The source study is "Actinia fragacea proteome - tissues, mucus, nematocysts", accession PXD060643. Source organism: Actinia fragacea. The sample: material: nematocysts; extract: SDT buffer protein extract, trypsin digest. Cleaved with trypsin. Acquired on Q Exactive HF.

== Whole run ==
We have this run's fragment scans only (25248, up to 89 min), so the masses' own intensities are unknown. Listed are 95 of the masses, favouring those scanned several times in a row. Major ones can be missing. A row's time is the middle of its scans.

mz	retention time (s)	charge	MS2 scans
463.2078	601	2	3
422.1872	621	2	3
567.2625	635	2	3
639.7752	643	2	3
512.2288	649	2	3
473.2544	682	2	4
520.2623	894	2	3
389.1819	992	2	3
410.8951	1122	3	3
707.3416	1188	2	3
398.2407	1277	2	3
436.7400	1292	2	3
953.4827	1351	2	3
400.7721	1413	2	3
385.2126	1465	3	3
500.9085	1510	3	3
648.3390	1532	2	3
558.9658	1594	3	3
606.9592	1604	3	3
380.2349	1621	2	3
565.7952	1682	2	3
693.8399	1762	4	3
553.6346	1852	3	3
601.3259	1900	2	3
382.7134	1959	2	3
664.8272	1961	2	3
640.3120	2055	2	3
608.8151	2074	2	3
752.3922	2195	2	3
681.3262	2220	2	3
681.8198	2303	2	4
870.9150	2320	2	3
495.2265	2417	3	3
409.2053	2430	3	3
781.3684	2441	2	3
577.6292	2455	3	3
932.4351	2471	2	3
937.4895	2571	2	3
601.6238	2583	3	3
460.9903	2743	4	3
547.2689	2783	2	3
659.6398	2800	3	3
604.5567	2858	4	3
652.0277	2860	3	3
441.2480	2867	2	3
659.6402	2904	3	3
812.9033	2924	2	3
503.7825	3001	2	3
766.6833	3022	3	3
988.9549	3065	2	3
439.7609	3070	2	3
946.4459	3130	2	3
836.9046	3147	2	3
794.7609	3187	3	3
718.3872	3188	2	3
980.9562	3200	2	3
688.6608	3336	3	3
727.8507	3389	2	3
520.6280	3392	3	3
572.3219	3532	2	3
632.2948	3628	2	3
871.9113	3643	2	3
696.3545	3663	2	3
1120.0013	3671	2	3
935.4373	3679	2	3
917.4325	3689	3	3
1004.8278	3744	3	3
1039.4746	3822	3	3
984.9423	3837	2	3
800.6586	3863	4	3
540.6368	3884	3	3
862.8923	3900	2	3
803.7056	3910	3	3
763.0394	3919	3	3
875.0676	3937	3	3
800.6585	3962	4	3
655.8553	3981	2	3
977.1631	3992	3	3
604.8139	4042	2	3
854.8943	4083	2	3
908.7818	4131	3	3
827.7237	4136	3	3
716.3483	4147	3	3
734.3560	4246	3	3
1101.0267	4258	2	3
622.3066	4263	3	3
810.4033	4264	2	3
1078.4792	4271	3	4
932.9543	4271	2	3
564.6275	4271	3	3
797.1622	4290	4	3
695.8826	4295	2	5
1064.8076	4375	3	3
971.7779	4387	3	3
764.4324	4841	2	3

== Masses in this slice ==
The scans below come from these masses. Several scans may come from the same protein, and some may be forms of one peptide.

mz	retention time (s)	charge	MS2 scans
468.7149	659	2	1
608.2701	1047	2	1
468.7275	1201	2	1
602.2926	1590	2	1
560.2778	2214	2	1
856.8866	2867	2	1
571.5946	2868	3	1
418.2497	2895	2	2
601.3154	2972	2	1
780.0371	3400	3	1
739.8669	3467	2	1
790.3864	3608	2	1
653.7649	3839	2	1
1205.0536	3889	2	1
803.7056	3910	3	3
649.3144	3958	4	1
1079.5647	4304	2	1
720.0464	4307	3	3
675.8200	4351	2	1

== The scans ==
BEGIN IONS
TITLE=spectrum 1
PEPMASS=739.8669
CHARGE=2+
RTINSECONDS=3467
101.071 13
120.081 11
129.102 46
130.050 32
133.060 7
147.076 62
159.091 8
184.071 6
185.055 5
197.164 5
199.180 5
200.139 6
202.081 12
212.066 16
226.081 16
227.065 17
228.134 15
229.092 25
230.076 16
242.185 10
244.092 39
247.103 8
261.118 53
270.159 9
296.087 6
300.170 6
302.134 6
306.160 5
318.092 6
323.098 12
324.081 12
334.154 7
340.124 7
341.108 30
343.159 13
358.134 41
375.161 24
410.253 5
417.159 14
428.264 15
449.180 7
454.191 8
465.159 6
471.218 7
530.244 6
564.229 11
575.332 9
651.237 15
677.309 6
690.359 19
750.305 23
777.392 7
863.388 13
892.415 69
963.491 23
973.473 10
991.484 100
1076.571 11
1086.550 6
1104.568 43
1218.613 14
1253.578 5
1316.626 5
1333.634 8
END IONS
Top candidate: KIWFDSDVINNQ (secure, 99%)
Peak assignments: imm(Q) (101.071) | imm(F) (120.081) | y1-NH3 (130.050) | y1 (147.076) | imm(W) (159.091) | int(IN-CO) (200.139) | int(IN) (228.134) | int(NN) (229.092) | b2 (242.185) | y2-NH3 (244.092) | y2 (261.118) | int(IW) (300.170) | int(SDV) (302.134) | int(WF-CO) (306.160) | int(DSD) (318.092) | int(WF) (334.154) | y3-NH3 (358.134) | y3 (375.161) | b3-H2O (410.253) | int(DSDV) (417.159) | b3 (428.264) | int(WFD) (449.180) | int(FDSD) (465.159) | y4-NH3 (471.218) | b4 (575.332) | b5 (690.359) | b6 (777.392) | b7 (892.415) | a8 (963.491) | b8-H2O (973.473) | b8 (991.484) | a9 (1076.571) | b9-H2O (1086.550) | b9 (1104.568) | b10 (1218.613)

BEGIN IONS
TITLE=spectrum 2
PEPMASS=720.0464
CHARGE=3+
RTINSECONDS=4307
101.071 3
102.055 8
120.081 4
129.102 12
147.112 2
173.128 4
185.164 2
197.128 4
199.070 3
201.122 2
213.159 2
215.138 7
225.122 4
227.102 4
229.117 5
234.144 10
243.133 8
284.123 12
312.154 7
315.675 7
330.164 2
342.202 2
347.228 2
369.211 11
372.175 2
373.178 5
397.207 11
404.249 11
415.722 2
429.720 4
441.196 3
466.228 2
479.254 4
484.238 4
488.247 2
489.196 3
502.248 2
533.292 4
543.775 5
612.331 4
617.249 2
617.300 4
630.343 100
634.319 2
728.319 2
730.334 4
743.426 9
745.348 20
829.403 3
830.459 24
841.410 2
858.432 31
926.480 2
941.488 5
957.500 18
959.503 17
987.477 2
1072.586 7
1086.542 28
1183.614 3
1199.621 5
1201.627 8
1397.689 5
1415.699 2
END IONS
Top candidate: KPDFEQLVELESIPEGISK (secure, 99%)
Peak assignments: imm(Q) (101.071) | imm(E) (102.055) | imm(F) (120.081) | y1-H2O (129.102) | y1 (147.112) | int(SI-CO) (173.128) | int(LV-CO) (185.164) | int(SI) (201.122) | int(LV) (213.159) | int(EL-CO) (215.138) | int(EL-H2O) (225.122) | int(PE) (227.102) | int(VE) (229.117) | y2 (234.144) | int(EL) (243.133) | int(PEG) (284.123) | int(LES-H2O) (312.154) | y6^2+ (315.675) | int(LES) (330.164) | int(LVE) (342.202) | y3 (347.228) | int(ELE) (372.175) | b6^2+ (373.178) | int(IPEG) (397.207) | y4 (404.249) | b7^2+ (429.720) | b8^2+ (479.254) | int(PEGIS) (484.238) | b4 (488.247) | int(PDFE) (489.196) | y5 (533.292) | b9^2+ (543.775) | y6-H2O (612.331) | y6 (630.343) | b6-NH3 (728.319) | int(PDFEQL) (730.334) | y7 (743.426) | b6 (745.348) | y8 (830.459) | b7-NH3 (841.410) | b7 (858.432) | y9-H2O (941.488) | b8 (957.500) | y9 (959.503) | y10 (1072.586) | b9 (1086.542) | y11-H2O (1183.614) | b10 (1199.621) | y11 (1201.627) | b12-H2O (1397.689) | b12 (1415.699)

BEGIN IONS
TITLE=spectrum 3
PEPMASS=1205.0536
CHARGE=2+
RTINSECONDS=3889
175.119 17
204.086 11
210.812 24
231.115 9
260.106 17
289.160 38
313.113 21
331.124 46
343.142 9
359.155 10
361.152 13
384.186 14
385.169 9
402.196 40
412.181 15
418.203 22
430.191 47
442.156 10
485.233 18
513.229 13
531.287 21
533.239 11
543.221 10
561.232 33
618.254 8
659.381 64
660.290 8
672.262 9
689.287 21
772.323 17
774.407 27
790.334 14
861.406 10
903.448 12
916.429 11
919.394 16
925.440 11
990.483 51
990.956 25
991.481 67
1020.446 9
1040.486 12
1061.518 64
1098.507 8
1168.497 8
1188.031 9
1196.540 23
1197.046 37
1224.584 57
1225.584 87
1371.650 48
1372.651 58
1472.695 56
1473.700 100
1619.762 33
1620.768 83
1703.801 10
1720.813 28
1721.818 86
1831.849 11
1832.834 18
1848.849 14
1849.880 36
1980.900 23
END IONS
Top candidate: AGADVM(ox)QTFTFYASEDKLENR (secure, 99%)
Peak assignments: y1 (175.119) | y2 (289.160) | y3 (418.203) | y4 (531.287) | a6 (533.239) | b6-H2O (543.221) | b6 (561.232) | y5 (659.381) | b7-NH3 (672.262) | b7 (689.287) | b8-H2O (772.323) | y6 (774.407) | b8 (790.334) | y7 (903.448) | y15-NH3^2+ (916.429) | b9-H2O (919.394) | y8 (990.483) | b10-H2O (1020.446) | y9 (1061.518) | b11-NH3 (1168.497) | precursor-NH3^2+ (1196.540) | precursor-NH3^2+ isotope (1197.046) | y10 (1224.584) | y11 (1371.650) | y11 isotope (1372.651) | y12 (1472.695) | y12 isotope (1473.700) | y13 (1619.762) | y14 (1720.813) | y15-NH3 (1831.849)

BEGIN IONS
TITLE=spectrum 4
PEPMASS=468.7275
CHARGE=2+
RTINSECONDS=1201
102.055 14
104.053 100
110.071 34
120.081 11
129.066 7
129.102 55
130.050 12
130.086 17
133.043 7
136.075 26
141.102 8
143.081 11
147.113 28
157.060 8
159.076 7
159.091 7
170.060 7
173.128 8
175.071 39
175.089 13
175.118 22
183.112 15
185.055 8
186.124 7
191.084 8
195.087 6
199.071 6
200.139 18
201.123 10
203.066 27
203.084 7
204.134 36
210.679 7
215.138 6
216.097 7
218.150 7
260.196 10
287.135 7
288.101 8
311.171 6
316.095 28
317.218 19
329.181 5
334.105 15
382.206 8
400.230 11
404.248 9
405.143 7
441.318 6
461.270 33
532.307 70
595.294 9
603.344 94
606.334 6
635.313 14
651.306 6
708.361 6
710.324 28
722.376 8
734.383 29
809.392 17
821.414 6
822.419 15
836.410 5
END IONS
Top candidate: DSMAAGSLGK (secure, 99%)
Peak assignments: imm(M) (104.053) | int(AG) (129.066) | y1-H2O (129.102) | y1-NH3 (130.086) | int(AA) (143.081) | y1 (147.113) | int(SL-CO) (173.128) | a2 (175.071) | int(MA-CO) (175.089) | int(SL-H2O) (183.112) | b2-H2O (185.055) | y2-H2O (186.124) | int(SL) (201.123) | b2 (203.066) | int(MA) (203.084) | y2 (204.134) | int(AGS) (216.097) | int(AAGS) (287.135) | b3-H2O (316.095) | y3 (317.218) | int(AGSL) (329.181) | b3 (334.105) | y4 (404.248) | b4 (405.143) | y5 (461.270) | y6 (532.307) | y7 (603.344) | y8 (734.383) | y9 (821.414)

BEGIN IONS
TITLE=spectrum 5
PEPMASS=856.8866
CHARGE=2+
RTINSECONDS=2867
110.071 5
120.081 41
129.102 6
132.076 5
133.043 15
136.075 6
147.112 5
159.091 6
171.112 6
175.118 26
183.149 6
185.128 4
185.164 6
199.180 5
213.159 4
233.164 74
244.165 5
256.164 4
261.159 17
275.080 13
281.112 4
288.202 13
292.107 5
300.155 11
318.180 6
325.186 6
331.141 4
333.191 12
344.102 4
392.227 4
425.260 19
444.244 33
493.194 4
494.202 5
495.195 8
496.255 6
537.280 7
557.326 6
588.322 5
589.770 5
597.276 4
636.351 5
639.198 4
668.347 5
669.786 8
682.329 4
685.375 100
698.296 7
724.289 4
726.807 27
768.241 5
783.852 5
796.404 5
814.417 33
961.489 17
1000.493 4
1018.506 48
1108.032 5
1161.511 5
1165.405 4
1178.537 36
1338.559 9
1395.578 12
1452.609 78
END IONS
Top candidate: FIGGC(cam)C(cam)GFEPYHIR (secure, 99%)
Peak assignments: imm(H) (110.071) | imm(F) (120.081) | imm(C(cam)) (133.043) | imm(Y) (136.075) | int(IG) (171.112) | y1 (175.118) | a2 (233.164) | b2 (261.159) | int(GGC(cam)) (275.080) | y2 (288.202) | b3 (318.180) | y3 (425.260) | y4 (588.322) | y9^2+ (589.770) | y5-NH3 (668.347) | y10^2+ (669.786) | y5 (685.375) | y11^2+ (698.296) | y12^2+ (726.807) | y6-H2O (796.404) | y6 (814.417) | y7 (961.489) | y8-H2O (1000.493) | y8 (1018.506) | y9-NH3 (1161.511) | y9 (1178.537) | y10 (1338.559) | y11 (1395.578) | y12 (1452.609)

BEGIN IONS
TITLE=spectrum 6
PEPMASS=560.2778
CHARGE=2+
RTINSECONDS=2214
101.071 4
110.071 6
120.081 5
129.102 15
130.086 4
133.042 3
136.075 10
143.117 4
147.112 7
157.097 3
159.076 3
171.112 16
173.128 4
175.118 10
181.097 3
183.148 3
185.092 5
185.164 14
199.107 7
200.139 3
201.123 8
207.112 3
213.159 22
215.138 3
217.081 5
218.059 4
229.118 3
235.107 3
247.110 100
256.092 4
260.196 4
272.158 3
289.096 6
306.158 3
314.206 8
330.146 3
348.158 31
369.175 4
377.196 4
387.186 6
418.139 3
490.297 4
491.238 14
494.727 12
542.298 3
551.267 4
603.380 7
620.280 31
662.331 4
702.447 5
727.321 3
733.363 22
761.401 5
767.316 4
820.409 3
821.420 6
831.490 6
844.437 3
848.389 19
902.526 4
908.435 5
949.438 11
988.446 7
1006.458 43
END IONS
Top candidate: IGTDIENAMR (secure, 99%)
Peak assignments: a2 (143.117) | b2 (171.112) | y1 (175.118) | b3 (272.158) | y2 (306.158) | b4-H2O (369.175) | y3 (377.196) | b4 (387.186) | y4 (491.238) | y9-H2O^2+ (494.727) | precursor-H2O^2+ (551.267) | y5 (620.280) | y6 (733.363) | y7 (848.389) | y8 (949.438) | y9-H2O (988.446) | y9 (1006.458)

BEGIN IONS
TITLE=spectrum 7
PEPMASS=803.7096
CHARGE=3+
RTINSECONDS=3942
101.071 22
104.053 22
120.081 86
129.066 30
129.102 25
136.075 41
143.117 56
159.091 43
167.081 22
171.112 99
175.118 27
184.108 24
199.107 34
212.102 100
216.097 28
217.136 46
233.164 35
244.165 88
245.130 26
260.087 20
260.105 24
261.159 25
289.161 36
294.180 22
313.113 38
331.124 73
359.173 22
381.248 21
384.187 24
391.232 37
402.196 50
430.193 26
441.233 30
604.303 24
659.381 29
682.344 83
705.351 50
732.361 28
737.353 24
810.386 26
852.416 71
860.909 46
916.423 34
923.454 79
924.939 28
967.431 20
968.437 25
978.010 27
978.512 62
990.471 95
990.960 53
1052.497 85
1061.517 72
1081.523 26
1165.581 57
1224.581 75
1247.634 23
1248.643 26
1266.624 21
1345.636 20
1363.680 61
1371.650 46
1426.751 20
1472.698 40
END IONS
The same neutral mass as scan 3, in a different charge state. Recurring here: that scan's y1, y2, y5, y9, y10, y11 and y12.
Top candidate: AGADVM(ox)QTFTFYASEDKLENR (secure, 99%)
Peak assignments: a2 (101.071) | imm(M) (104.053) | imm(F) (120.081) | b2 (129.066) | imm(Y) (136.075) | y1 (175.118) | y2 (289.161) | y5 (659.381) | y13^2+ (810.386) | y14^2+ (860.909) | y15-NH3^2+ (916.423) | y15^2+ (924.939) | y9 (1061.517) | y10 (1224.581) | y11 (1371.650) | y12 (1472.698)

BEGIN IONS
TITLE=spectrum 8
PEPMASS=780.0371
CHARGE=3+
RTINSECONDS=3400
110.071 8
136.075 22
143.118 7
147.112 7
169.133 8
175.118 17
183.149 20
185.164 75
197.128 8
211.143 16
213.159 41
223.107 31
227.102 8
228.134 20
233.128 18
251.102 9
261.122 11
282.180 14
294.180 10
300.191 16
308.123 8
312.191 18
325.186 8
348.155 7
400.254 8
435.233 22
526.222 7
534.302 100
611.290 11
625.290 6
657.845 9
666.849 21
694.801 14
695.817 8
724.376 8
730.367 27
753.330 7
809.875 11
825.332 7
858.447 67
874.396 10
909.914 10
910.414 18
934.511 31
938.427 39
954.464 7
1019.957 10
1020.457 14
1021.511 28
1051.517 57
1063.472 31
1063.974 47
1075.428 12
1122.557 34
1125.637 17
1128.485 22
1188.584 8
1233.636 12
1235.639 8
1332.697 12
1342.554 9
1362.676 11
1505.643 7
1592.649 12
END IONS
Top candidate: VLSYGAELDSDHPGFTDPVYR (secure, 99%)
Peak assignments: imm(H) (110.071) | imm(Y) (136.075) | int(PV-CO) (169.133) | y1 (175.118) | a2 (185.164) | int(PV) (197.128) | b2 (213.159) | int(SY-CO) (223.107) | int(SY) (251.102) | b3-H2O (282.180) | b3 (300.191) | int(SYG) (308.123) | y4 (534.302) | y12^2+ (695.817) | y13^2+ (753.330) | y14^2+ (809.875) | y15^2+ (874.396) | y16^2+ (909.914) | y16^2+ isotope (910.414) | y17^2+ (938.427) | y8 (954.464) | y18^2+ (1019.957) | y18^2+ isotope (1020.457) | y9 (1051.517) | y19^2+ (1063.472) | y19^2+ isotope (1063.974) | y10 (1188.584)
Probably co-isolated: LNPLTYPQGLNMAK (2+), giving y1 (147.112) | b2 (228.134) | b3 (325.186) | y8 (858.447) | y9 (1021.511) | y10 (1122.557) | y11 (1235.639) | y12 (1332.697)

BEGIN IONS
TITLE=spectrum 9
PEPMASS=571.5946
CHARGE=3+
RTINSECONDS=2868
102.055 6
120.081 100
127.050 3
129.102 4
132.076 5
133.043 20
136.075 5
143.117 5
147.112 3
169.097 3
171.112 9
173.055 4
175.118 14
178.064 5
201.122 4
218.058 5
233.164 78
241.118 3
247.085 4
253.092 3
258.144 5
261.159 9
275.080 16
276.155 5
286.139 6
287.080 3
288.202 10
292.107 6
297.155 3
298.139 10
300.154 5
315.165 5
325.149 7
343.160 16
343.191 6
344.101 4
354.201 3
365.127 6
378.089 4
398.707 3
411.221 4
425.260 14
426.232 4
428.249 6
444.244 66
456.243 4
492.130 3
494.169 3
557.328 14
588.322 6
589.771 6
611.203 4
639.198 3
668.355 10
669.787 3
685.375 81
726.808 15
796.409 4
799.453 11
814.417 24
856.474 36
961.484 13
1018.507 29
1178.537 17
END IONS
The same neutral mass as scan 5, at another charge and at about the same time. Recurring here: that scan's y5, y6, y7, y8, y9, y9^2+, y10^2+ and y12^2+.
Top candidate: FIGGC(cam)C(cam)GFEPYHIR (secure, 99%)
Peak assignments: imm(E) (102.055) | imm(F) (120.081) | imm(C(cam)) (133.043) | imm(Y) (136.075) | int(IG-CO) (143.117) | int(IG) (171.112) | y1 (175.118) | int(GC(cam)) (218.058) | a2 (233.164) | b2 (261.159) | int(GGC(cam)) (275.080) | y2 (288.202) | y5^2+ (343.191) | int(C(cam)GF) (365.127) | int(GC(cam)C(cam)) (378.089) | y6-H2O^2+ (398.707) | y3 (425.260) | int(C(cam)GFE) (494.169) | y4 (588.322) | y9^2+ (589.771) | y5-NH3 (668.355) | y10^2+ (669.787) | y5 (685.375) | y12^2+ (726.808) | y6-H2O (796.409) | y6 (814.417) | y7 (961.484) | y8 (1018.507) | y9 (1178.537)

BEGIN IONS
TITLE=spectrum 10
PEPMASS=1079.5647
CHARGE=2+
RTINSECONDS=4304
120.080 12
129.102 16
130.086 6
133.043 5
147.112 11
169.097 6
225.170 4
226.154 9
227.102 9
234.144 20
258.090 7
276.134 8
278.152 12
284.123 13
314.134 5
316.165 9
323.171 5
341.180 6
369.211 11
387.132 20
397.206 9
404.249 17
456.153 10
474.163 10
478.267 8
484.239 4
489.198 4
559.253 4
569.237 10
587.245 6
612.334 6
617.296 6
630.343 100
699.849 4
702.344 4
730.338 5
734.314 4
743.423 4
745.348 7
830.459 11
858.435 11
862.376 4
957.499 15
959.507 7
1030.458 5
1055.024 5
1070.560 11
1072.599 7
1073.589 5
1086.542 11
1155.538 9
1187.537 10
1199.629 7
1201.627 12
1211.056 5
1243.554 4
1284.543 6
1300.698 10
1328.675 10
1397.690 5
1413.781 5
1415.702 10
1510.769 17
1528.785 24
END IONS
The same neutral mass as scan 2, in a different charge state and at about the same time. Recurring here: that scan's y1, y2, y4, y6, y7, y8, y9 and y11.
Top candidate: KPDFEQLVELESIPEGISK (secure, 99%)
Peak assignments: imm(F) (120.080) | y1-H2O (129.102) | y1-NH3 (130.086) | y1 (147.112) | b2 (226.154) | int(PE) (227.102) | y2 (234.144) | int(PEG) (284.123) | b3-H2O (323.171) | b3 (341.180) | int(IPEG) (397.206) | y4 (404.249) | int(PEGIS) (484.239) | int(PDFE) (489.198) | y6-H2O (612.334) | b5 (617.296) | y6 (630.343) | int(PDFEQL) (730.338) | y7 (743.423) | b6 (745.348) | y8 (830.459) | b7 (858.435) | b8 (957.499) | y9 (959.507) | precursor-H2O^2+ (1070.560) | b9 (1086.542) | b10 (1199.629) | y11 (1201.627) | y12 (1300.698) | b11 (1328.675) | b12-H2O (1397.690) | y13 (1413.781) | b12 (1415.702) | b13-H2O (1510.769) | b13 (1528.785)

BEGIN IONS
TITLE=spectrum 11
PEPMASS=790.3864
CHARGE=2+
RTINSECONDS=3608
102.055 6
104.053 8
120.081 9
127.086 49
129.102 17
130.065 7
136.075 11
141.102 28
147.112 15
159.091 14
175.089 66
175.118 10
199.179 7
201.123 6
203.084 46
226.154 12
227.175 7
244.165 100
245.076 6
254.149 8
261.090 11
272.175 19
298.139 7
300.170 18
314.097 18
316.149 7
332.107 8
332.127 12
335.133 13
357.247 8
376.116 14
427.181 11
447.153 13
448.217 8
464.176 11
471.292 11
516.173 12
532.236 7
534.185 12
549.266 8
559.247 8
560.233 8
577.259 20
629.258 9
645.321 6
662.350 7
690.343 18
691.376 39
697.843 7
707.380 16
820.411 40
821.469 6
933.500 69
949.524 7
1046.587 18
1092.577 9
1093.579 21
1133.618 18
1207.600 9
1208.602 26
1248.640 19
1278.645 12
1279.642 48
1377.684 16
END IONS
Top candidate: unassigned

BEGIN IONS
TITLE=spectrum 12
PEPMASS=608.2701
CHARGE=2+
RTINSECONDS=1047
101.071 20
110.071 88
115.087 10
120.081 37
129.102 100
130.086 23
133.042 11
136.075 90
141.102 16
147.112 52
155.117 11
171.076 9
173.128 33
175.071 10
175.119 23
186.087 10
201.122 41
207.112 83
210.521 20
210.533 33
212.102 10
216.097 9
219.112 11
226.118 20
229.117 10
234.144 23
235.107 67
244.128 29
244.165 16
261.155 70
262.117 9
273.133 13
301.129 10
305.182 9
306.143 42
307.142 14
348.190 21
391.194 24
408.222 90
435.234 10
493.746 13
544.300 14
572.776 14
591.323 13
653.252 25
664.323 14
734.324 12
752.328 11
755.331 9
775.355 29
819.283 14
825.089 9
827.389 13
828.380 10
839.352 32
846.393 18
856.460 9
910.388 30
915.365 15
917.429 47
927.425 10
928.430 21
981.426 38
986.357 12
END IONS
Top candidate: AYAASVM(ox)DESR (secure, 99%)
Peak assignments: imm(Y) (136.075) | y1 (175.119) | a2 (207.112) | b2 (235.107) | b3 (306.143) | y3 (391.194) | y5 (653.252) | y6 (752.328) | y7-CH4SO (775.355) | y7 (839.352) | y8-CH4SO (846.393) | y8 (910.388) | y9-CH4SO (917.429) | y9 (981.426)

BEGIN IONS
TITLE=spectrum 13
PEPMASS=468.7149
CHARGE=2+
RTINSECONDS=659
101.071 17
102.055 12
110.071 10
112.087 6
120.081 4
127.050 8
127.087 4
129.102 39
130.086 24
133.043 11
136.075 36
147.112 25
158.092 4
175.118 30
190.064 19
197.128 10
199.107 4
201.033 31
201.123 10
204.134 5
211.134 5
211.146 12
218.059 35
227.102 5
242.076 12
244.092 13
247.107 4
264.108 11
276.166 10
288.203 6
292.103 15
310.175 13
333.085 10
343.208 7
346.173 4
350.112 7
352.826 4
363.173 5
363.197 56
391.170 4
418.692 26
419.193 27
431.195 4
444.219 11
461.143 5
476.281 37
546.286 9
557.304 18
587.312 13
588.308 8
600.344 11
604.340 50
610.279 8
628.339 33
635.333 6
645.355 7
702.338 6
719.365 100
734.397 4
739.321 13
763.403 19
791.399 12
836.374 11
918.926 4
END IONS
Top candidate: GC(cam)DQLSTR (secure, 99%)
Peak assignments: imm(Q) (101.071) | imm(R-NH3) (112.087) | imm(C(cam)) (133.043) | y1-NH3 (158.092) | y1 (175.118) | a2 (190.064) | b2 (218.059) | y2 (276.166) | b3 (333.085) | y3-NH3 (346.173) | y3 (363.197) | y7-H2O^2+ (431.195) | b4 (461.143) | y4 (476.281) | y5-NH3 (587.312) | y5 (604.340) | y6-NH3 (702.338) | y6 (719.365)

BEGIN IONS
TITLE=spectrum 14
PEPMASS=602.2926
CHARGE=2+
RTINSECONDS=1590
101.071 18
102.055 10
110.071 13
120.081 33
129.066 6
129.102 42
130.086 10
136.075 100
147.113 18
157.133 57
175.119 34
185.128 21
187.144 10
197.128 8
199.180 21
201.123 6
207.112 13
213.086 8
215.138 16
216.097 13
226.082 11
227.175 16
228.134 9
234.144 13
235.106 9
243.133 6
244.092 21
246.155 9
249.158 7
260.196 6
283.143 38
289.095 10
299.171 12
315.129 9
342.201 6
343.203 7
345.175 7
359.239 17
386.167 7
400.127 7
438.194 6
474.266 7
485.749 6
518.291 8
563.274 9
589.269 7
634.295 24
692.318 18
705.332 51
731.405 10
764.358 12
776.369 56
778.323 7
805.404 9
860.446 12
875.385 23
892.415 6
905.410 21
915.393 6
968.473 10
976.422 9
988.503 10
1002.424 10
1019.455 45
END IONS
Top candidate: AINEAAC(cam)DIAR (secure, 99%)
Peak assignments: imm(E) (102.055) | a2 (157.133) | y1 (175.119) | b2 (185.128) | y2 (246.155) | b3 (299.171) | int(NEA) (315.129) | y3 (359.239) | int(NEAA) (386.167) | y4 (474.266) | y5 (634.295) | y6 (705.332) | y7 (776.369) | y8 (905.410) | y9-NH3 (1002.424) | y9 (1019.455)

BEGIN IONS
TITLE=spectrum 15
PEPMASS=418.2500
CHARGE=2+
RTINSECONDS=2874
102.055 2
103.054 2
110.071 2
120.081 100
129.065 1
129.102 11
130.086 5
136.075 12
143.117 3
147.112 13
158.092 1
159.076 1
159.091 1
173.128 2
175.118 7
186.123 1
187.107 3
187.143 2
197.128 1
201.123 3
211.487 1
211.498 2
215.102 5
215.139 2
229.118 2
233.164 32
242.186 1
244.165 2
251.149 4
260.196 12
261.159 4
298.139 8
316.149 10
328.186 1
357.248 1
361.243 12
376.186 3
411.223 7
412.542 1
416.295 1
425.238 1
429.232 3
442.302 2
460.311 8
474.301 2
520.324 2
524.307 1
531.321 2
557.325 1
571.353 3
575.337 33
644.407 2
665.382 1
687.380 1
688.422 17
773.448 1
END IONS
Top candidate: FLDVTLK (secure, 99%)
Peak assignments: imm(F) (120.081) | y1-H2O (129.102) | y1-NH3 (130.086) | y1 (147.112) | int(VT-CO) (173.128) | int(DV-CO) (187.107) | int(TL-CO) (187.143) | int(TL-H2O) (197.128) | int(VT) (201.123) | int(DV) (215.102) | int(TL) (215.139) | int(LD) (229.118) | a2 (233.164) | y2-H2O (242.186) | y2 (260.196) | b2 (261.159) | int(DVT-H2O) (298.139) | int(DVT) (316.149) | int(LDV) (328.186) | y3 (361.243) | b3 (376.186) | int(LDVT) (429.232) | y4-H2O (442.302) | y4 (460.311) | y5-H2O (557.325) | y5 (575.337) | y6 (688.422)

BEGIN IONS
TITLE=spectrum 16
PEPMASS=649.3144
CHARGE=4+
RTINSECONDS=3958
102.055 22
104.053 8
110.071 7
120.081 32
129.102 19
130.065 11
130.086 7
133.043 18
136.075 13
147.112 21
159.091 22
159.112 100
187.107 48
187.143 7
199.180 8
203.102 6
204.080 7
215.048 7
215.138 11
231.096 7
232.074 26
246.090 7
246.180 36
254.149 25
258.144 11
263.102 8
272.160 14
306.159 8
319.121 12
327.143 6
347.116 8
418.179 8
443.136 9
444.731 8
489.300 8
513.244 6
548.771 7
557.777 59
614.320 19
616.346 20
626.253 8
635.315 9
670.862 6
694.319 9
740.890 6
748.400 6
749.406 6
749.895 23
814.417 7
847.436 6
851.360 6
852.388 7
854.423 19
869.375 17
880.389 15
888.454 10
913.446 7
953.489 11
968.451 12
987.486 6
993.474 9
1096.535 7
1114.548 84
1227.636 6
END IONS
Top candidate: SVAC(cam)WFDTEGTLIPEHFDKDVK (secure, 99%)
Peak assignments: imm(E) (102.055) | imm(H) (110.071) | imm(F) (120.081) | y1-H2O (129.102) | y1-NH3 (130.086) | imm(C(cam)) (133.043) | y1 (147.112) | imm(W) (159.091) | a2 (159.112) | b2 (187.107) | int(TL-CO) (187.143) | int(TE-CO) (203.102) | int(AC(cam)-CO) (204.080) | int(TL) (215.138) | int(TE) (231.096) | int(AC(cam)) (232.074) | y2 (246.180) | int(GTL-H2O) (254.149) | b3 (258.144) | int(FD) (263.102) | int(GTL) (272.160) | int(C(cam)W-CO) (319.121) | int(C(cam)W) (347.116) | y7^2+ (444.731) | y4 (489.300) | y9-H2O^2+ (548.771) | y9^2+ (557.777) | y10^2+ (614.320) | int(PEHFD) (626.253) | y11^2+ (670.862) | y13-H2O^2+ (740.890) | y13^2+ (749.895) | y14^2+ (814.417) | y7 (888.454) | y16-H2O^2+ (913.446) | y9-H2O (1096.535) | y9 (1114.548) | y10 (1227.636)

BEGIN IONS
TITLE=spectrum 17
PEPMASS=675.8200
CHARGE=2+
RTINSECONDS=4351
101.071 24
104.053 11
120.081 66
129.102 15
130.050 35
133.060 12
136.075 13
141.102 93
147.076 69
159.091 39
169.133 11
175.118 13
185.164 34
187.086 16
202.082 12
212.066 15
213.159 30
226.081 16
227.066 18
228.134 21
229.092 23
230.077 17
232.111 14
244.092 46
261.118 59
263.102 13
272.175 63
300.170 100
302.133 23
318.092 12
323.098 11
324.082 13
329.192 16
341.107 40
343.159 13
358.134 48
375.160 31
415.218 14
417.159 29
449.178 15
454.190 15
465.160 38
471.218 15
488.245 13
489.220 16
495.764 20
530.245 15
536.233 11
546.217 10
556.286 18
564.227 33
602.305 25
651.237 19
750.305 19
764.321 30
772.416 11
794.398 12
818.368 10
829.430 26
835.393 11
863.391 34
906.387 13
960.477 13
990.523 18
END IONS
Against scan 1, this peptide measures about 128.09 Da lighter. The peaks in common include that scan's y1, y2 and y3. Moved by the same mass: that scan's b3 to 300.170 (b2 here), b7 to 764.321 (b6 here), b8 to 863.391 (b7 here).
Top candidate: IWFDSDVINNQ (secure, 99%)
Peak assignments: imm(Q) (101.071) | imm(F) (120.081) | y1-NH3 (130.050) | y1 (147.076) | imm(W) (159.091) | int(VI-CO) (185.164) | int(VI) (213.159) | int(IN) (228.134) | int(NN) (229.092) | y2-NH3 (244.092) | y2 (261.118) | int(FD) (263.102) | a2 (272.175) | b2 (300.170) | int(SDV) (302.133) | int(DSD) (318.092) | y3-NH3 (358.134) | y3 (375.160) | int(SDVI) (415.218) | int(DSDV) (417.159) | int(WFD) (449.178) | int(FDSD) (465.160) | y4-NH3 (471.218) | y4 (488.245) | b6 (764.321) | a7 (835.393) | b7 (863.391)

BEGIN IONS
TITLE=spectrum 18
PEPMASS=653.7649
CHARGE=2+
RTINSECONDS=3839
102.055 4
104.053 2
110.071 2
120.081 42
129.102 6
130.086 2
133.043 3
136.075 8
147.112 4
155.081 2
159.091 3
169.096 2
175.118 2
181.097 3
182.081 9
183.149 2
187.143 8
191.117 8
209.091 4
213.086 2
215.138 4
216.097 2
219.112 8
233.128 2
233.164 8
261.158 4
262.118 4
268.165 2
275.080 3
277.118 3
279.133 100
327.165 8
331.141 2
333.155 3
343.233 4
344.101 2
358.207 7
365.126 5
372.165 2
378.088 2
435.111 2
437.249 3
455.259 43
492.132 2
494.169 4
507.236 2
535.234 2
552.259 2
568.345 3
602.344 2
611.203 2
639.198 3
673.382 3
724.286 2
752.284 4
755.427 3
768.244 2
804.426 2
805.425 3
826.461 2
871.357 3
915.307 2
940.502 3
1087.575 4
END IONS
Against scan 5, this peptide measures about 406.24 Da lighter. The peaks in common include scan 5's b2. Moved by the same mass: that scan's y4 to 182.081 (y1 here), y5 to 279.133 (y2 here).
Top candidate: FIGGC(cam)C(cam)GFEPY (secure, 98%)
Peak assignments: imm(E) (102.055) | imm(F) (120.081) | imm(C(cam)) (133.043) | imm(Y) (136.075) | y1 (182.081) | a2 (233.164) | b2 (261.158) | int(GGC(cam)) (275.080) | int(FE) (277.118) | y2 (279.133) | int(C(cam)GF) (365.126) | int(GC(cam)C(cam)) (378.088) | int(GGC(cam)C(cam)) (435.111) | int(C(cam)GFE) (494.169) | a5 (507.236) | b5 (535.234) | a7 (724.286) | b7 (752.284)

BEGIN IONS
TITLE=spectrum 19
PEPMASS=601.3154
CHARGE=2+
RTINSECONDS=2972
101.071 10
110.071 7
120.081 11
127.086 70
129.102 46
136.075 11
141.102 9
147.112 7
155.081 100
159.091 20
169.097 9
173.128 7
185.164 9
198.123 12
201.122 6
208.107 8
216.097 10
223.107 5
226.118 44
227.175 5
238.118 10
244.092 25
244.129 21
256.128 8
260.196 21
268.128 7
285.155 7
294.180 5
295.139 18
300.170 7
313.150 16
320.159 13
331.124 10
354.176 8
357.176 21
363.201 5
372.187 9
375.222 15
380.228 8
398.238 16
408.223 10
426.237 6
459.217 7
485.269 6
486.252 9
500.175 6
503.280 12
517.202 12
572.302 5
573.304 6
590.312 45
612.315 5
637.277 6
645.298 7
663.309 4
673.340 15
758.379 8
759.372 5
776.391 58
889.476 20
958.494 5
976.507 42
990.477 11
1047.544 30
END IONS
Top candidate: GPASLWSQDKI (secure, 99%)
Peak assignments: imm(Q) (101.071) | a2 (127.086) | int(PA-CO) (141.102) | b2 (155.081) | imm(W) (159.091) | int(PA) (169.097) | int(SL-CO) (173.128) | a3 (198.123) | int(SL) (201.122) | b3-H2O (208.107) | int(SQ) (216.097) | b3 (226.118) | int(PAS-H2O) (238.118) | int(QD) (244.092) | int(DK) (244.129) | int(PAS) (256.128) | y2 (260.196) | a4 (285.155) | b4-H2O (295.139) | int(LW) (300.170) | b4 (313.150) | int(SQD) (331.124) | int(QDK) (372.187) | y3 (375.222) | a5 (398.238) | b5-H2O (408.223) | b5 (426.237) | int(SQDK) (459.217) | y4-H2O (485.269) | y4-NH3 (486.252) | y4 (503.280) | int(WSQD) (517.202) | y5-H2O (572.302) | y5 (590.312) | b6 (612.315) | y6-H2O (758.379) | y6 (776.391) | y7 (889.476) | y8-H2O (958.494) | y8 (976.507) | y9 (1047.544)

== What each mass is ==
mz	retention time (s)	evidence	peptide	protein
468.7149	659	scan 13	GC(cam)DQLSTR	Uncharacterized protein LOC116308751 (A0A6P8JBS4)
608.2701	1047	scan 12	AYAASVM(ox)DESR	Kelch domain-containing protein 8A-like isoform X1 (A0A6P8IXW4)
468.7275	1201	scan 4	DSMAAGSLGK	Kelch domain-containing protein 8A-like isoform X1 (A0A6P8IXW4)
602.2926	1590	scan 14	AINEAAC(cam)DIAR	Betaine--homocysteine S-methyltransferase 1-like (A0A6P8HSE7)
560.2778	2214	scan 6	IGTDIENAMR	Uncharacterized protein LOC116308751 (A0A6P8JBS4)
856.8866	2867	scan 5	FIGGC(cam)C(cam)GFEPYHIR	Betaine--homocysteine S-methyltransferase 1-like (A0A6P8HSE7)
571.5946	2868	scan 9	FIGGC(cam)C(cam)GFEPYHIR	Betaine--homocysteine S-methyltransferase 1-like (A0A6P8HSE7)
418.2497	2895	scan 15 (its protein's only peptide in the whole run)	FLDVTLK	CTP synthase (A0A6P8J554) (rests on one peptide)
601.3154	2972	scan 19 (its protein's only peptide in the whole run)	GPASLWSQDKI	ATP8 (rests on one peptide)
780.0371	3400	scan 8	VLSYGAELDSDHPGFTDPVYR	phenylalanine 4-monooxygenase (A0A6P8HG63)
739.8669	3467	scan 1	KIWFDSDVINNQ	Uncharacterized protein LOC116287357 (A0A6P8H0D8)
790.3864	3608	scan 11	unassigned	-
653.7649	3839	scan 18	FIGGC(cam)C(cam)GFEPY	Betaine--homocysteine S-methyltransferase 1-like (A0A6P8HSE7)
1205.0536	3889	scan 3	AGADVM(ox)QTFTFYASEDKLENR	Betaine--homocysteine S-methyltransferase 1-like (A0A6P8HSE7)
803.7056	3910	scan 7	AGADVM(ox)QTFTFYASEDKLENR	Betaine--homocysteine S-methyltransferase 1-like (A0A6P8HSE7)
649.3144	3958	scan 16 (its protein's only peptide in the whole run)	SVAC(cam)WFDTEGTLIPEHFDKDVK	Signal peptidase complex subunit 2 (A0A6P8I0J7) (rests on one peptide)
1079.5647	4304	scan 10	KPDFEQLVELESIPEGISK	Uncharacterized protein LOC116287357 (A0A6P8H0D8)
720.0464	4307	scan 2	KPDFEQLVELESIPEGISK	Uncharacterized protein LOC116287357 (A0A6P8H0D8)
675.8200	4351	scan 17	IWFDSDVINNQ	Uncharacterized protein LOC116287357 (A0A6P8H0D8)

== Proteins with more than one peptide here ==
- Scans 1, 2, 10 and 17: 3 peptides of Uncharacterized protein LOC116287357 (LOC116287357, A0A6P8H0D8, Actinia tenebrosa). These scans cover residues 863-881 and 935-946 of its 946 residues.
- Scans 3, 5, 7, 9, 14 and 18: 4 peptides of Betaine--homocysteine S-methyltransferase 1-like (LOC116294619, A0A6P8HSE7, Actinia tenebrosa). These scans cover residues 60-80, 92-102 and 289-302 of its 404 residues.
- Scans 4 and 12: 2 peptides of Kelch domain-containing protein 8A-like isoform X1 (LOC116306075, A0A6P8IXW4, Actinia tenebrosa). These scans cover residues 66-75 and 113-123 of its 315 residues.
- Scans 6 and 13: 2 peptides of Uncharacterized protein LOC116308751 (LOC116308751, A0A6P8JBS4, Actinia tenebrosa). These scans cover residues 81-88 and 135-144 of its 219 residues.